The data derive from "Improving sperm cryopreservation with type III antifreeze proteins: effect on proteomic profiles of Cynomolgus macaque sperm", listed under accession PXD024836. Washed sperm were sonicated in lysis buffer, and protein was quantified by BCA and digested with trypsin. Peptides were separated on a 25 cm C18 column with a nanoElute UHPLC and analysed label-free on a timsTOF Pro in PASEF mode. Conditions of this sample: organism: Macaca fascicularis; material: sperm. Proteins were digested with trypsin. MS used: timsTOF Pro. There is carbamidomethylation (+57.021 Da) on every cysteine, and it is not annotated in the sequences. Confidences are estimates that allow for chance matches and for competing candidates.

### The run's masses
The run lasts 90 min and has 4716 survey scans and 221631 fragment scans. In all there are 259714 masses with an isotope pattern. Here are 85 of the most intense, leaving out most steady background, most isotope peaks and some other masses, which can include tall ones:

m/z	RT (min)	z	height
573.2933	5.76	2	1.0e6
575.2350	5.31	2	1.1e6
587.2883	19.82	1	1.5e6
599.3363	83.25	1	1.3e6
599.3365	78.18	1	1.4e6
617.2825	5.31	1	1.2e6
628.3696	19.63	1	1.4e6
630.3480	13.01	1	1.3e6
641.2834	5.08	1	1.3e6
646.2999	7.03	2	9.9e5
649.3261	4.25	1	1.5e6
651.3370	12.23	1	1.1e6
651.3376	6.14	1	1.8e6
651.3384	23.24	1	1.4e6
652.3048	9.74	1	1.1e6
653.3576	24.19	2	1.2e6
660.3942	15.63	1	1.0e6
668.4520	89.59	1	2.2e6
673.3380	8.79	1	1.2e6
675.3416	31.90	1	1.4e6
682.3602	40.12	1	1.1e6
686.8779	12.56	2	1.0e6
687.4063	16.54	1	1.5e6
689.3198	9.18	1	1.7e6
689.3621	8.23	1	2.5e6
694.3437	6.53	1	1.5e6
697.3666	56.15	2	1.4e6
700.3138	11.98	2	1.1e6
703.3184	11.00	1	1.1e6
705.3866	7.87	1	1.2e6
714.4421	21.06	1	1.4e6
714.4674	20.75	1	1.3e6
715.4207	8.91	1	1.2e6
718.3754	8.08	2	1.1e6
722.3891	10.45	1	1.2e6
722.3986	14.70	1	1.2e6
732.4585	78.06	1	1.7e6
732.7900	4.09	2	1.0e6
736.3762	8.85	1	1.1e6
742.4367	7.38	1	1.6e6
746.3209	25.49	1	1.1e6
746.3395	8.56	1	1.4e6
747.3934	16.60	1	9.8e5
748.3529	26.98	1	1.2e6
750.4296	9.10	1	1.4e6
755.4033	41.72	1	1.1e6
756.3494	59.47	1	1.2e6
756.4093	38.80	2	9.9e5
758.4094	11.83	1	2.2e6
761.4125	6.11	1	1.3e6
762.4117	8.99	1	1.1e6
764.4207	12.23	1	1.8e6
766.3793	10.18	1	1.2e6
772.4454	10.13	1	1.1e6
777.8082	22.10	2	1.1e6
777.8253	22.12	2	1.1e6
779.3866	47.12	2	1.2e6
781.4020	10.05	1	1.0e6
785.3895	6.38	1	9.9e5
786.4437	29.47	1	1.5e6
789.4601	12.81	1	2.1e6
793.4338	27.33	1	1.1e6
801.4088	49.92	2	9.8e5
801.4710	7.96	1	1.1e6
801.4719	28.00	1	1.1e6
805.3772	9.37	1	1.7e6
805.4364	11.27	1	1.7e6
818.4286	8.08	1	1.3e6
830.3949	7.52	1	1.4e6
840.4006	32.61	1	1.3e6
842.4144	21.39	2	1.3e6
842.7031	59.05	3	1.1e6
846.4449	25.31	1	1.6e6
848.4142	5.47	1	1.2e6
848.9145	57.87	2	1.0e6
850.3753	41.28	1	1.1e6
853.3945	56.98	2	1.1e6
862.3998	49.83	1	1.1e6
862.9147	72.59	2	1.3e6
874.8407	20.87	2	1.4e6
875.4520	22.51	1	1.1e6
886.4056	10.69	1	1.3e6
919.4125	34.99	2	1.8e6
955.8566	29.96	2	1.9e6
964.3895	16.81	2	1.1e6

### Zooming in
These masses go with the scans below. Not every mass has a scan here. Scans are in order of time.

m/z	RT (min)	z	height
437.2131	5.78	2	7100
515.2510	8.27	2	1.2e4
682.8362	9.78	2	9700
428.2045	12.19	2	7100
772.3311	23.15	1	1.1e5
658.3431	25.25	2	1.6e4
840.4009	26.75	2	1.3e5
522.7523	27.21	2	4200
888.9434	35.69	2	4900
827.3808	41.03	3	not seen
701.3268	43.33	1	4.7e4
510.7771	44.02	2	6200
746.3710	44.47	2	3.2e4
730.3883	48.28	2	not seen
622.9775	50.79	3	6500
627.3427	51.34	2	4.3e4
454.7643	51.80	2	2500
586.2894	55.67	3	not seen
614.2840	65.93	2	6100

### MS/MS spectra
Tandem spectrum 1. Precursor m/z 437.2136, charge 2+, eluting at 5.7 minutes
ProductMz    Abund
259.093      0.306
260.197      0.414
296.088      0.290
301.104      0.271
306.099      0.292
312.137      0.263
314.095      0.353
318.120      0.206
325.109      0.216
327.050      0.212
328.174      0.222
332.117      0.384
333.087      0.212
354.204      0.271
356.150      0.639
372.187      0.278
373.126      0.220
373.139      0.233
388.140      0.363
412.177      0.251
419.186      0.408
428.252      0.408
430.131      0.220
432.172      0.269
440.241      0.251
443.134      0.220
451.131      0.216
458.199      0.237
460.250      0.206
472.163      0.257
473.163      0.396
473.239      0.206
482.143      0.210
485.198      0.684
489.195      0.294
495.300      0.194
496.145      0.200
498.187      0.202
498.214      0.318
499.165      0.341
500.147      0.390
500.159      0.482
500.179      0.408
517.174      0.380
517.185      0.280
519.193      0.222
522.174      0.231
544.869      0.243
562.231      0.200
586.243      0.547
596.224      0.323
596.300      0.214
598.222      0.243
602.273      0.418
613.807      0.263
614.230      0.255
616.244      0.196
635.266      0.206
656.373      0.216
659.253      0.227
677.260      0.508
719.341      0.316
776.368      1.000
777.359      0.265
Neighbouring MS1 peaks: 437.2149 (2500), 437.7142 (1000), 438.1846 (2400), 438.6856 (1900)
Sequences that fit: {"Q[+0.9840]EPEELK": 0.30}
Fragment matches:
260.197 → y(2)
259.093 → b(2)
614.230 → b(5)
596.224 → b(5)-H2O

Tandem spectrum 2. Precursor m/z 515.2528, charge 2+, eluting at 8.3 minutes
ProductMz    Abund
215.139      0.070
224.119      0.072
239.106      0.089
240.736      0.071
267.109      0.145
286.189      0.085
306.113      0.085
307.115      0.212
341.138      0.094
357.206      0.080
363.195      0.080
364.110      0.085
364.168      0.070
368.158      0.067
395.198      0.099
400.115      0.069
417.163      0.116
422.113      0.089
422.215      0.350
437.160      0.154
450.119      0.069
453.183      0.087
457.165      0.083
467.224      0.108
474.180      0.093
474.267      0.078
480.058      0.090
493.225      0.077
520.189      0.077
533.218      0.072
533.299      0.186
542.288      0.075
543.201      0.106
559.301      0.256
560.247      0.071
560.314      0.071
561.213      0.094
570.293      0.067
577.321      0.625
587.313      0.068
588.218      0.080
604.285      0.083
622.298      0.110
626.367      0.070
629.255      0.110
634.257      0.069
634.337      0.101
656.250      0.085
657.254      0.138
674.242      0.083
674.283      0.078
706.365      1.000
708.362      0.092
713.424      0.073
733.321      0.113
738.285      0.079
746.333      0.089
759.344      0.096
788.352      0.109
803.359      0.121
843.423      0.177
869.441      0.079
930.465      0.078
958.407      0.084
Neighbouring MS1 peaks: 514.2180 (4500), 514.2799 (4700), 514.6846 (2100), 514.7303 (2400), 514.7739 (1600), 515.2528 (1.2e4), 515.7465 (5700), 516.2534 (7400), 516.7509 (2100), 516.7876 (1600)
Sequences that fit: {"WHETLTSR": 0.95}
Fragment matches:
363.195 → y(3)
577.321 → y(5)
706.365 → y(6)
843.423 → y(7)
422.215 → y(7)++
453.183 → b(3)

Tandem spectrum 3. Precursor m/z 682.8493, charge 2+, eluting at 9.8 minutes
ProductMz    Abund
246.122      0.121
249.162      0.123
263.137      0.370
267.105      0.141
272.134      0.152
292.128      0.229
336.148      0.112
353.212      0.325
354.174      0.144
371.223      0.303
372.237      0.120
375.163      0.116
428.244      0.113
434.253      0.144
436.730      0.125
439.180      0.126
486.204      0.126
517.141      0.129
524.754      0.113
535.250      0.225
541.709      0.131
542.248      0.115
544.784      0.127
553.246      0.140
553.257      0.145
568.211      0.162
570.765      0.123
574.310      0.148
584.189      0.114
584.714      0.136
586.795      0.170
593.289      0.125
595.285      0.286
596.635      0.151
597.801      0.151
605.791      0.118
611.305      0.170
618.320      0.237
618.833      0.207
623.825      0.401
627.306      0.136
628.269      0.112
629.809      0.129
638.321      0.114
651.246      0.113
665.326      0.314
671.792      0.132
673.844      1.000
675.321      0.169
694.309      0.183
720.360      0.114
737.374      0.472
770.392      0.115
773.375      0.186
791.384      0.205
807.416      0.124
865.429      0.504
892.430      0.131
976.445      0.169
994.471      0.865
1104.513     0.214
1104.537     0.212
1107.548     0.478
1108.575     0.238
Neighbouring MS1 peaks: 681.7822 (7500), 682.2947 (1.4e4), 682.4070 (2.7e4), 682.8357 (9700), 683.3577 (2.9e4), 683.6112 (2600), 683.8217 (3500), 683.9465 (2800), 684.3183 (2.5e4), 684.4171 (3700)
Sequences that fit: {"EKIEQYQEGLK": 0.99}
Fragment matches:
574.310 → y(5)
737.374 → y(6)
865.429 → y(7)
994.471 → y(8)
1107.548 → y(9)
618.320 → y(10)++
371.223 → b(3)
791.384 → b(6)
553.257 → b(9)++
428.244 → y(4)-H2O
353.212 → b(3)-H2O
773.375 → b(6)-H2O
673.844 → prec-H2O++

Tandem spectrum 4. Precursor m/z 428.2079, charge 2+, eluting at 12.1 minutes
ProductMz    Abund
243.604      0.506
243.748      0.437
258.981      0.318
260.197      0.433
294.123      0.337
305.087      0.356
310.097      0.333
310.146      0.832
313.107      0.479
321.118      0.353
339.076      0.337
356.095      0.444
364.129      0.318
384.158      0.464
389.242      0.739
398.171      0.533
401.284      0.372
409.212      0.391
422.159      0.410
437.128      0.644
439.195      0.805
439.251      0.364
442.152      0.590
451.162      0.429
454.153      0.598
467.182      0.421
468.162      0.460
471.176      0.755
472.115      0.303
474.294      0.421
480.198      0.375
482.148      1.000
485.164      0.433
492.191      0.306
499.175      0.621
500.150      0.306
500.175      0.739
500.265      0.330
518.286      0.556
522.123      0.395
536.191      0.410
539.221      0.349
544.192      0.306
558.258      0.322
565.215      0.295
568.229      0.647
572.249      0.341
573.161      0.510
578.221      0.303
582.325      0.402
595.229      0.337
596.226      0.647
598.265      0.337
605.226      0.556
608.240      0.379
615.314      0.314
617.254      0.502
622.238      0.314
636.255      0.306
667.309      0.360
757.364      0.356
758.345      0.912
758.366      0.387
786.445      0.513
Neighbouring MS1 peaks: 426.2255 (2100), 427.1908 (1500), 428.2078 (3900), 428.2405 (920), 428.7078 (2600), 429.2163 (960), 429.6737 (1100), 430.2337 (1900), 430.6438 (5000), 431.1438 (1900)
Sequences that fit: not identified

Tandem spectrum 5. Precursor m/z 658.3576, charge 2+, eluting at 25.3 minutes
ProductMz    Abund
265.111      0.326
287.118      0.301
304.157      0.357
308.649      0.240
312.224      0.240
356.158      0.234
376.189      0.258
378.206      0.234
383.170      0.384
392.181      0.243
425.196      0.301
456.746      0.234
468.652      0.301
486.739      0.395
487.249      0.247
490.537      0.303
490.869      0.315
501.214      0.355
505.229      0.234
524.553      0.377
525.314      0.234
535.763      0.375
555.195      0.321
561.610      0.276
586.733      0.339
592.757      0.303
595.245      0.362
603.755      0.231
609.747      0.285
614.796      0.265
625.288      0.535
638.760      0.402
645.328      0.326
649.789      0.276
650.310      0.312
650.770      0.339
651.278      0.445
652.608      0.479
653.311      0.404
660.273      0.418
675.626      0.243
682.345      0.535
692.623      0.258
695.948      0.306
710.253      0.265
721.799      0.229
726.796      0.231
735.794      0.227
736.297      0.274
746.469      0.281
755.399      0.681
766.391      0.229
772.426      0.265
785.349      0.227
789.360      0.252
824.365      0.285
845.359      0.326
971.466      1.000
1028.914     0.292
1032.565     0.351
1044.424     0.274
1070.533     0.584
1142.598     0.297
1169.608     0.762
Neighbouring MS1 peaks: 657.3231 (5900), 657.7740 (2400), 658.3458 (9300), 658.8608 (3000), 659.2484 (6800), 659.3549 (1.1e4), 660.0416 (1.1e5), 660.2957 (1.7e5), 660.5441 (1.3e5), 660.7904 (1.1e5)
Sequences that fit: {"ERDQLLSEVVK": 0.85}
Fragment matches:
755.399 → b(6)
378.206 → b(6)++
971.466 → b(8)
1070.533 → b(9)
535.763 → b(9)++
1169.608 → b(10)
383.170 → b(3)-H2O
625.288 → b(5)-NH3

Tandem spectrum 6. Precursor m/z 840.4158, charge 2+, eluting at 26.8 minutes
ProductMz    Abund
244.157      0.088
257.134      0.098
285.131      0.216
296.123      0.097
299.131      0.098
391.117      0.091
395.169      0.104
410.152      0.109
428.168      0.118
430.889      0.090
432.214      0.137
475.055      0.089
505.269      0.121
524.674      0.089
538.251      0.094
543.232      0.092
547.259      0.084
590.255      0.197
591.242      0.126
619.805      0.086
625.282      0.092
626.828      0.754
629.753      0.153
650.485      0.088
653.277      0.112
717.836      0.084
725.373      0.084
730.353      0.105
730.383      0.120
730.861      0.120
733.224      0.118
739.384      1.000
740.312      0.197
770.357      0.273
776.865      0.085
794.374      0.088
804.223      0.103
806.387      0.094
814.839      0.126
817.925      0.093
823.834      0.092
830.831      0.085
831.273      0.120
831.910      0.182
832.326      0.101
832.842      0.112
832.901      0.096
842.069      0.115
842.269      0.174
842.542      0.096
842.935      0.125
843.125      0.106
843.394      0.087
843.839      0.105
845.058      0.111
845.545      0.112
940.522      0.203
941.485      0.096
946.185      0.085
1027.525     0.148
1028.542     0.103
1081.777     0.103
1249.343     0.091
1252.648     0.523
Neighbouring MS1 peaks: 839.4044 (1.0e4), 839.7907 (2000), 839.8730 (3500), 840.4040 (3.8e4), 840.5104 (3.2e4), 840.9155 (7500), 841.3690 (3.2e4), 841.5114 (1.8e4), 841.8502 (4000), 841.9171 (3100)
Sequences that fit: {"DSPQPQSPLAQVQER": 0.90}
Fragment matches:
432.214 → y(3)
730.383 → y(6)
1252.648 → y(11)
626.828 → y(11)++
739.384 → y(13)++
428.168 → b(4)
653.277 → b(6)
740.312 → b(7)
505.269 → y(9)-H2O++
730.861 → y(13)-NH3++
625.282 → a(6)

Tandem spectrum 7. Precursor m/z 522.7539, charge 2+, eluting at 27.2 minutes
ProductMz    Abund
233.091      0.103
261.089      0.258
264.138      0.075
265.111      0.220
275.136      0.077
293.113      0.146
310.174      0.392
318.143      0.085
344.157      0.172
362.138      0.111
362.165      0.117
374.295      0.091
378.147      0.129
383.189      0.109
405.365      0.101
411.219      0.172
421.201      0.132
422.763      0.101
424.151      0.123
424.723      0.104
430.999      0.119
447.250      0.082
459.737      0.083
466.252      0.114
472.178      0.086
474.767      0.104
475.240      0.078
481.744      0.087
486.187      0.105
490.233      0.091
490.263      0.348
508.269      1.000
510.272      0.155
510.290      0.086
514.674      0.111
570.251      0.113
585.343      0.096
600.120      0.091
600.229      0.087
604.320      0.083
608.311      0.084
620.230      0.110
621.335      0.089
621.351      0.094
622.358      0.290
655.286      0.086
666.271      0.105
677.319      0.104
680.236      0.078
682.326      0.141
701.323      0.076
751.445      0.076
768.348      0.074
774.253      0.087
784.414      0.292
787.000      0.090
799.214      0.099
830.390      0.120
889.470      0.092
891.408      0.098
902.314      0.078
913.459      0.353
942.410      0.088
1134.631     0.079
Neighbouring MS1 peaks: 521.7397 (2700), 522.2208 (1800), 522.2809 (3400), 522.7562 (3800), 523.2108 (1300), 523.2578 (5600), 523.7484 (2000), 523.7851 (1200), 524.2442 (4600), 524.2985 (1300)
Sequences that fit: {"MEYLPTYK": 0.99}
Fragment matches:
310.174 → y(2)
411.219 → y(3)
508.269 → y(4)
621.351 → y(5)
784.414 → y(6)
913.459 → y(7)
261.089 → b(2)
424.151 → b(3)
490.263 → y(4)-H2O
604.320 → y(5)-NH3
233.091 → a(2)
344.157 → int PTY-H2O
362.165 → int PTY

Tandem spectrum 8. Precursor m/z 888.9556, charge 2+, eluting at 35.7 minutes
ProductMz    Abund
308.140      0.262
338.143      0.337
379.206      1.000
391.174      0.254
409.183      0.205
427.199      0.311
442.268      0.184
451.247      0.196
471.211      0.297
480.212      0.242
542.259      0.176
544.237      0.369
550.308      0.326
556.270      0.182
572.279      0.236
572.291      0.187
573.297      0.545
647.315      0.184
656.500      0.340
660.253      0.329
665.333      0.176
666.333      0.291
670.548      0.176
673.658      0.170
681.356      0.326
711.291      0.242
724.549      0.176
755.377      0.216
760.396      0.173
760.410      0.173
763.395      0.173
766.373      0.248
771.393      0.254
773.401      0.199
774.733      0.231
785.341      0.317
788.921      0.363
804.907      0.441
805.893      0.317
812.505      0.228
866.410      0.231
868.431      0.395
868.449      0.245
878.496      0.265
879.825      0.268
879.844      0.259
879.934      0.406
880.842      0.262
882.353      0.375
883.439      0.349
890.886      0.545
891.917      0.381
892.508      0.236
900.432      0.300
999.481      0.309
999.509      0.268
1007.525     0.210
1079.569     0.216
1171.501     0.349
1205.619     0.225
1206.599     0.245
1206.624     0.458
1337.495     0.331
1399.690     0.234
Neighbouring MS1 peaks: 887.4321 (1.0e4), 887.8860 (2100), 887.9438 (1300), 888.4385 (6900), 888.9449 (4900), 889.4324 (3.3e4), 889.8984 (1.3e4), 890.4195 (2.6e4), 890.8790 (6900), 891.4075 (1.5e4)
Sequences that fit: {"AVAHAQSLVEAQPNVDK": 0.70}
Fragment matches:
771.393 → y(7)
900.432 → y(8)
999.509 → y(9)
379.206 → b(4)
665.333 → b(7)
1205.619 → b(12)
647.315 → b(7)-H2O
760.410 → b(8)-H2O
1399.690 → b(14)-NH3

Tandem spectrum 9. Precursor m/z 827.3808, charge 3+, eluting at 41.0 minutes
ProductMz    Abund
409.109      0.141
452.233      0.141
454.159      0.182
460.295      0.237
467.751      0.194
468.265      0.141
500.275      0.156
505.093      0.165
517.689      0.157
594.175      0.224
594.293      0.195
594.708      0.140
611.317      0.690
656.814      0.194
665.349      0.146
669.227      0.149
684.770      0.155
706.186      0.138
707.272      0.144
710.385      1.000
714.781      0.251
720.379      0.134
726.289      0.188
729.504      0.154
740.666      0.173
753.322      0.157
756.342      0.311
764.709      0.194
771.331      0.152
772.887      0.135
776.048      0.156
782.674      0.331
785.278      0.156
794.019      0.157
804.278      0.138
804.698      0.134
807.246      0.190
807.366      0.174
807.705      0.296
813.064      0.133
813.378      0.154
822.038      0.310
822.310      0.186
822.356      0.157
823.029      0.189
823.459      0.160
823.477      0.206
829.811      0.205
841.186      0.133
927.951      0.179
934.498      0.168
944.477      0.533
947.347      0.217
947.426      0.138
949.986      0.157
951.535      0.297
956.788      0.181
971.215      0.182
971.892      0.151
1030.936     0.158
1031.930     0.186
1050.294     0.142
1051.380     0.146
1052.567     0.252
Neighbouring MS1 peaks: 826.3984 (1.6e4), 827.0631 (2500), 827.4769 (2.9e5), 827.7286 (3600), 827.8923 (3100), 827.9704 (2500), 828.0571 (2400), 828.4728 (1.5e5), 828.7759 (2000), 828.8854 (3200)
Sequences that fit: {"NVASQUGKTDVNYTQLVDLHAR": 0.65}
Fragment matches:
611.317 → y(5)
710.385 → y(6)
823.477 → y(7)
951.535 → y(8)
1052.567 → y(9)
665.349 → y(11)++
756.342 → y(20)+++
714.781 → b(13)++
594.293 → y(5)-NH3
934.498 → y(8)-NH3
467.751 → y(8)-NH3++
517.689 → b(10)-H2O++

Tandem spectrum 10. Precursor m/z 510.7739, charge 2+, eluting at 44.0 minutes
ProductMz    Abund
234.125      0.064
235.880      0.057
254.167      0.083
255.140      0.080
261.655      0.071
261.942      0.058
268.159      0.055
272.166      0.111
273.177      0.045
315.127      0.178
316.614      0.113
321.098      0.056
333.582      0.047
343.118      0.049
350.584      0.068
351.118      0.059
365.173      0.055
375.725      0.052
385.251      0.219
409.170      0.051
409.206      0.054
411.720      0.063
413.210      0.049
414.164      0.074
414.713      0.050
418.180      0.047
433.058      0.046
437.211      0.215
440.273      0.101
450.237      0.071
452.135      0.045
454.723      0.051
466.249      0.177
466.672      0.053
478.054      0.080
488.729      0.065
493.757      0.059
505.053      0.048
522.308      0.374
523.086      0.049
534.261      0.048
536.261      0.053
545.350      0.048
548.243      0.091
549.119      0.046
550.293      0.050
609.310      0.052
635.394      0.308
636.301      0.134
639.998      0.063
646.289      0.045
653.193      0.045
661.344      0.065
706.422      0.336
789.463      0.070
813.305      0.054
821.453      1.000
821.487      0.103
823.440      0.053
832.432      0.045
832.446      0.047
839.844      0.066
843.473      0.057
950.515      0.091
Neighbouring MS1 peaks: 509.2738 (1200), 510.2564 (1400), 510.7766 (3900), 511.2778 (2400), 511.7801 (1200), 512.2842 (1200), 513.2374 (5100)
Sequences that fit: {"AQDALHIPR": 0.99}
Fragment matches:
272.166 → y(2)
385.251 → y(3)
522.308 → y(4)
261.655 → y(4)++
635.394 → y(5)
706.422 → y(6)
821.453 → y(7)
315.127 → b(3)
636.301 → b(6)
255.140 → y(2)-NH3
466.249 → y(8)-H2O++
414.713 → b(8)-H2O++
437.211 → int DALH

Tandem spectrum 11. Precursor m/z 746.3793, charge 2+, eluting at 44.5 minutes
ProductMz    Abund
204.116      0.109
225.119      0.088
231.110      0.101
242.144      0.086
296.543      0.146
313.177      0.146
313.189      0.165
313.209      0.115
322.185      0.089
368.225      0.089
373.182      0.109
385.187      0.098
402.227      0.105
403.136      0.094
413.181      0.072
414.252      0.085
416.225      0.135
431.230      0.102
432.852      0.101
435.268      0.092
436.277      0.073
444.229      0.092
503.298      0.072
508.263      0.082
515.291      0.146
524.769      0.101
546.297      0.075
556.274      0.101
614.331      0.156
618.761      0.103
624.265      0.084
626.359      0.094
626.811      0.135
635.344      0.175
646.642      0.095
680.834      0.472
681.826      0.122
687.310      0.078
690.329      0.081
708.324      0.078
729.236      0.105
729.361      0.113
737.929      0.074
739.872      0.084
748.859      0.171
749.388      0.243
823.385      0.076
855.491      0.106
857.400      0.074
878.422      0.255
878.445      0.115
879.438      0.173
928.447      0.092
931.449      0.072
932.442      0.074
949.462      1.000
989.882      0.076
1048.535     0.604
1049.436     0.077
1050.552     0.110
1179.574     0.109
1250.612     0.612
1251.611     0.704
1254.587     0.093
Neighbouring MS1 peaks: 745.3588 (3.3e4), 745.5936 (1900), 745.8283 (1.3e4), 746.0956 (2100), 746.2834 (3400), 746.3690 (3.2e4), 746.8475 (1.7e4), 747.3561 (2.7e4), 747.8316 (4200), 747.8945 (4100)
Sequences that fit: {"IQAMVAENAELFR": 0.99}
Fragment matches:
322.185 → y(2)
435.268 → y(3)
635.344 → y(5)
749.388 → y(6)
878.445 → y(7)
949.462 → y(8)
1048.535 → y(9)
524.769 → y(9)++
1179.574 → y(10)
1250.612 → y(11)
242.144 → b(2)
313.189 → b(3)
444.229 → b(4)
614.331 → b(6)
857.400 → b(8)
928.447 → b(9)
546.297 → y(4)-H2O
931.449 → y(8)-H2O
932.442 → y(8)-NH3
680.834 → y(12)-H2O++
225.119 → b(2)-NH3
1251.611 → y(11) isotope

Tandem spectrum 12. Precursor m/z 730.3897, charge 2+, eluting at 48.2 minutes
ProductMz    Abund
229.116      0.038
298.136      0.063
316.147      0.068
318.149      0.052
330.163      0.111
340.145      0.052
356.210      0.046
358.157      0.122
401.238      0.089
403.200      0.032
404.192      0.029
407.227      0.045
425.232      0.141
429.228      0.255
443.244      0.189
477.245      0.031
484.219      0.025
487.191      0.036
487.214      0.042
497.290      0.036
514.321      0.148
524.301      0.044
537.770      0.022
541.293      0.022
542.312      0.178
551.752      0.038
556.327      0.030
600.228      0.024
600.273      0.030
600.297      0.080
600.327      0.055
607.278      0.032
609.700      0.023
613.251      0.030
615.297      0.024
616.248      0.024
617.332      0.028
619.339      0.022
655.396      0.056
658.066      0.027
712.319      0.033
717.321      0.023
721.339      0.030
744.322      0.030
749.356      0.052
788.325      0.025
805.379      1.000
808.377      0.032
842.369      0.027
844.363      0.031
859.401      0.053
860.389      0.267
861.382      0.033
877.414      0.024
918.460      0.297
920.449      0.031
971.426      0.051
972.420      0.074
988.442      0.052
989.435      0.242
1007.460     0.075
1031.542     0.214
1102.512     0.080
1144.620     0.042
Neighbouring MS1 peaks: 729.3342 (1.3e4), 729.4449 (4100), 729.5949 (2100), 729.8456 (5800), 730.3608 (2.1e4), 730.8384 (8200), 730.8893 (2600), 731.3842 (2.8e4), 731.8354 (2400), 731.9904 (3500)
Sequences that fit: {"VSELIIPTMETAR": 0.90}
Fragment matches:
607.278 → y(5)
805.379 → y(7)
918.460 → y(8)
1031.542 → y(9)
1144.620 → y(10)
316.147 → b(3)
429.228 → b(4)
542.312 → b(5)
655.396 → b(6)
298.136 → b(3)-H2O
524.301 → b(5)-H2O
514.321 → a(5)
330.163 → int SEL
443.244 → int SELI

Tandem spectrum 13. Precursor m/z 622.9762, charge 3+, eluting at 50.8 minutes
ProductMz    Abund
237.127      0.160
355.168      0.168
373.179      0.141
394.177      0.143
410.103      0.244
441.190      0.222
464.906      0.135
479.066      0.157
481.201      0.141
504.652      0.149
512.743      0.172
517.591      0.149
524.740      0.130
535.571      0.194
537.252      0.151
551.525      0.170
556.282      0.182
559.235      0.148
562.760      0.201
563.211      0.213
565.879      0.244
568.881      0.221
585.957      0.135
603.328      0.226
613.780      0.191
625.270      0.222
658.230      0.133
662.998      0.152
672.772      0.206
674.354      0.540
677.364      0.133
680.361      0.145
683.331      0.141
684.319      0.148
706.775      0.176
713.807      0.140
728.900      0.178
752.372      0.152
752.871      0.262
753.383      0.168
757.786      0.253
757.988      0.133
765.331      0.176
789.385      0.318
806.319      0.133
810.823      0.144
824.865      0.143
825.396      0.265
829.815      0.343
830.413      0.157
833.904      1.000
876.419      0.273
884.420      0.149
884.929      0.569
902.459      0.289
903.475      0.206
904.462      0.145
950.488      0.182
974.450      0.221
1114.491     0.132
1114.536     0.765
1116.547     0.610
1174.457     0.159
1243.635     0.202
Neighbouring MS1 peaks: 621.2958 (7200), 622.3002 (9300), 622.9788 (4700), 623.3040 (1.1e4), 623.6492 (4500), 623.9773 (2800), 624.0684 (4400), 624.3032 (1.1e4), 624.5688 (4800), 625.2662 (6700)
Sequences that fit: {"VTYFNKPDIDAWELR": 0.99}
Fragment matches:
674.354 → y(5)
789.385 → y(6)
902.459 → y(7)
1114.536 → y(9)
752.372 → y(12)++
833.904 → y(13)++
884.420 → y(14)++
753.383 → b(6)
825.396 → y(13)-NH3++
441.190 → int PDID
752.871 → y(12)++ isotope

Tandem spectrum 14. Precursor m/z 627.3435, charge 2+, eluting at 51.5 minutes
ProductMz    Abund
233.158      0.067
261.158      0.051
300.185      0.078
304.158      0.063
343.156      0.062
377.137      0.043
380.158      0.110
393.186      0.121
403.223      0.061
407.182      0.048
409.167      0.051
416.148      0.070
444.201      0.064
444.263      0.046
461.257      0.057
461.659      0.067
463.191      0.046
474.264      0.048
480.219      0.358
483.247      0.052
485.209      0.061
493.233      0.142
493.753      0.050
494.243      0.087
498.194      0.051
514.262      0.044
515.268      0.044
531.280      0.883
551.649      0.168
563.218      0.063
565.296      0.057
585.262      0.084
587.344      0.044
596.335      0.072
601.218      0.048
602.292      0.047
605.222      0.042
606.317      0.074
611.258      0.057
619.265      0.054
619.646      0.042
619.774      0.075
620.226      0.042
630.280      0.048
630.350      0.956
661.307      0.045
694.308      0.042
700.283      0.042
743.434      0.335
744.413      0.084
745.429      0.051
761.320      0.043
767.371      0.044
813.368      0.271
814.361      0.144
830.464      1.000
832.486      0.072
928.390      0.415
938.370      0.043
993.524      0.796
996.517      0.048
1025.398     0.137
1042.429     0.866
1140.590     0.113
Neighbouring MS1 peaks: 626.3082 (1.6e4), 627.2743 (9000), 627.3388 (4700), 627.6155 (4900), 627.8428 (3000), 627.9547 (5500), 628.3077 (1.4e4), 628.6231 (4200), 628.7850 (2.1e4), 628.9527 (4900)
Sequences that fit: {"LFYSLVGAVER": 0.99}
Fragment matches:
304.158 → y(2)
403.223 → y(3)
474.264 → y(4)
531.280 → y(5)
630.350 → y(6)
743.434 → y(7)
830.464 → y(8)
993.524 → y(9)
1140.590 → y(10)
261.158 → b(2)
514.262 → y(5)-NH3
493.233 → b(4)-H2O
606.317 → b(5)-H2O

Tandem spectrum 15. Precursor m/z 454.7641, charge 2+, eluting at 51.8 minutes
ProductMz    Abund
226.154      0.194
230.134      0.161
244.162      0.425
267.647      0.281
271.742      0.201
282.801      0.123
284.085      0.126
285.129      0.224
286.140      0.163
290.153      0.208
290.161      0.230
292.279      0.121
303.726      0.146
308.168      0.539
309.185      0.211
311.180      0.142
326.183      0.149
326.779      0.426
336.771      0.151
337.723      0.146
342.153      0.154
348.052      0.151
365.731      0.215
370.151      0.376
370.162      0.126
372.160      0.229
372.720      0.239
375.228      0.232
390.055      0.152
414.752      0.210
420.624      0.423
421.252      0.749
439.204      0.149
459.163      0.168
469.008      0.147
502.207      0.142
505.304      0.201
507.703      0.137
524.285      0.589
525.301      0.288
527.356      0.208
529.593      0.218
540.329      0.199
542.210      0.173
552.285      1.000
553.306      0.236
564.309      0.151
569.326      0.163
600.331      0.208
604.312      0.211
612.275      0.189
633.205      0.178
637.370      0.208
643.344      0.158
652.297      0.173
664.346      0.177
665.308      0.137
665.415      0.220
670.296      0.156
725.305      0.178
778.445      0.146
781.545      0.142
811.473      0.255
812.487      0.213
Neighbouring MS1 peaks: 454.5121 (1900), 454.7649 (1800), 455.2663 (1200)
Sequences that fit: {"PFHGLLPK": 0.95}
Fragment matches:
244.162 → y(2)
527.356 → y(5)
811.473 → y(7)
439.204 → b(4)
552.285 → b(5)
226.154 → y(2)-H2O
267.647 → b(5)-H2O++

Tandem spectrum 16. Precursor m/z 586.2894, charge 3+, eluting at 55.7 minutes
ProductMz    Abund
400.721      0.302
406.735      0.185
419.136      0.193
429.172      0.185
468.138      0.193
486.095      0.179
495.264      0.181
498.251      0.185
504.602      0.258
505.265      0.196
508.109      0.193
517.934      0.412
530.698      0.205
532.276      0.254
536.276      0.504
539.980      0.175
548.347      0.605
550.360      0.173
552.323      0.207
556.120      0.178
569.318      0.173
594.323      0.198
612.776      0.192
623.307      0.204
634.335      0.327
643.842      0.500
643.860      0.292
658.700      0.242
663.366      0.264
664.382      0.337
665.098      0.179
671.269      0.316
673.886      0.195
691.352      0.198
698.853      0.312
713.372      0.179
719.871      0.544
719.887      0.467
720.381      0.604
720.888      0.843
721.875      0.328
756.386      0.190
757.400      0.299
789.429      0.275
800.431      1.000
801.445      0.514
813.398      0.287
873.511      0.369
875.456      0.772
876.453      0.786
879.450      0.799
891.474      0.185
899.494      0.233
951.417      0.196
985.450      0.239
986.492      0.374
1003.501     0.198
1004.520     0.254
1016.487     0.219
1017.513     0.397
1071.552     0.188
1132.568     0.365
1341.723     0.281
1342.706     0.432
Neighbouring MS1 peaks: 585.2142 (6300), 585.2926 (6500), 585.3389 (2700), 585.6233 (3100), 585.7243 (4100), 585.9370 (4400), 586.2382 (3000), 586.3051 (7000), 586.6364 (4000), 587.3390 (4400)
Sequences that fit: {"MGGPETLGDVHDFLLR": 0.90}
Fragment matches:
548.347 → y(4)
663.366 → y(5)
800.431 → y(6)
400.721 → y(6)++
899.494 → y(7)
1071.552 → y(9)
536.276 → y(9)++
756.386 → y(13)++
813.398 → y(15)++
634.335 → y(11)-H2O++
698.853 → y(12)-H2O++

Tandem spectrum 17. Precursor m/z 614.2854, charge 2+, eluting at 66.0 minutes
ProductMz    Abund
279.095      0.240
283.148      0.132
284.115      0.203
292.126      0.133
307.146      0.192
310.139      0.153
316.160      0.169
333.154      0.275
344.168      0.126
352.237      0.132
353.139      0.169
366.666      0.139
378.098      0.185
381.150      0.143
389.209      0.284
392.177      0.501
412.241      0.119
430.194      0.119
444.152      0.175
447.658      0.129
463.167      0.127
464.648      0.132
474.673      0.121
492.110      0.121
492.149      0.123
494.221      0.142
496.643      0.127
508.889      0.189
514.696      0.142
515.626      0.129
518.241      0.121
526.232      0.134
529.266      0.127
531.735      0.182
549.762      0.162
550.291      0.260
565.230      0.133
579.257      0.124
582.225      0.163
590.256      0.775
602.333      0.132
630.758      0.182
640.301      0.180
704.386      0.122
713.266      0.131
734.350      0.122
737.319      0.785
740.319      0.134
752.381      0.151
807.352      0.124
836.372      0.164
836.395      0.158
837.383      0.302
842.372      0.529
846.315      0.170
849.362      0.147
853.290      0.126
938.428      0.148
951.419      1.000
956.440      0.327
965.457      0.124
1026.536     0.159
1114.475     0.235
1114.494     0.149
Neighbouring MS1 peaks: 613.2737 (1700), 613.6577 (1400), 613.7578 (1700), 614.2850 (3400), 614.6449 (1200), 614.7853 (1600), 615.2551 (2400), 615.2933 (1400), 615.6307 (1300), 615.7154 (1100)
Sequences that fit: {"IYDVFPDACK": 0.99}
Fragment matches:
307.146 → y(2)
590.256 → y(5)
737.319 → y(6)
836.395 → y(7)
951.419 → y(8)
1114.494 → y(9)
392.177 → b(3)
444.152 → int PDAC

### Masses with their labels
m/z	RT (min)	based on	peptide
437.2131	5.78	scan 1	Q[+0.9840]EPEELK (only a guess)
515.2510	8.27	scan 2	WHETLTSR
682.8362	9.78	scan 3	EKIEQYQEGLK
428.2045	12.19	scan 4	unknown
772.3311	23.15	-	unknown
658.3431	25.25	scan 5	ERDQLLSEVVK
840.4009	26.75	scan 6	DSPQPQSPLAQVQER
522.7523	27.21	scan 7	MEYLPTYK
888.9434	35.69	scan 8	AVAHAQSLVEAQPNVDK (uncertain)
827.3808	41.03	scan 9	NVASQUGKTDVNYTQLVDLHAR (uncertain)
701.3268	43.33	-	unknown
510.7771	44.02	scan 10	AQDALHIPR
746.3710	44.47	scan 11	IQAMVAENAELFR
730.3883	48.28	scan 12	VSELIIPTMETAR
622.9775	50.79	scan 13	VTYFNKPDIDAWELR
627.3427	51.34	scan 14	LFYSLVGAVER
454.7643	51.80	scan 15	PFHGLLPK
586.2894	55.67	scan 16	MGGPETLGDVHDFLLR
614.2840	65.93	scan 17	IYDVFPDACK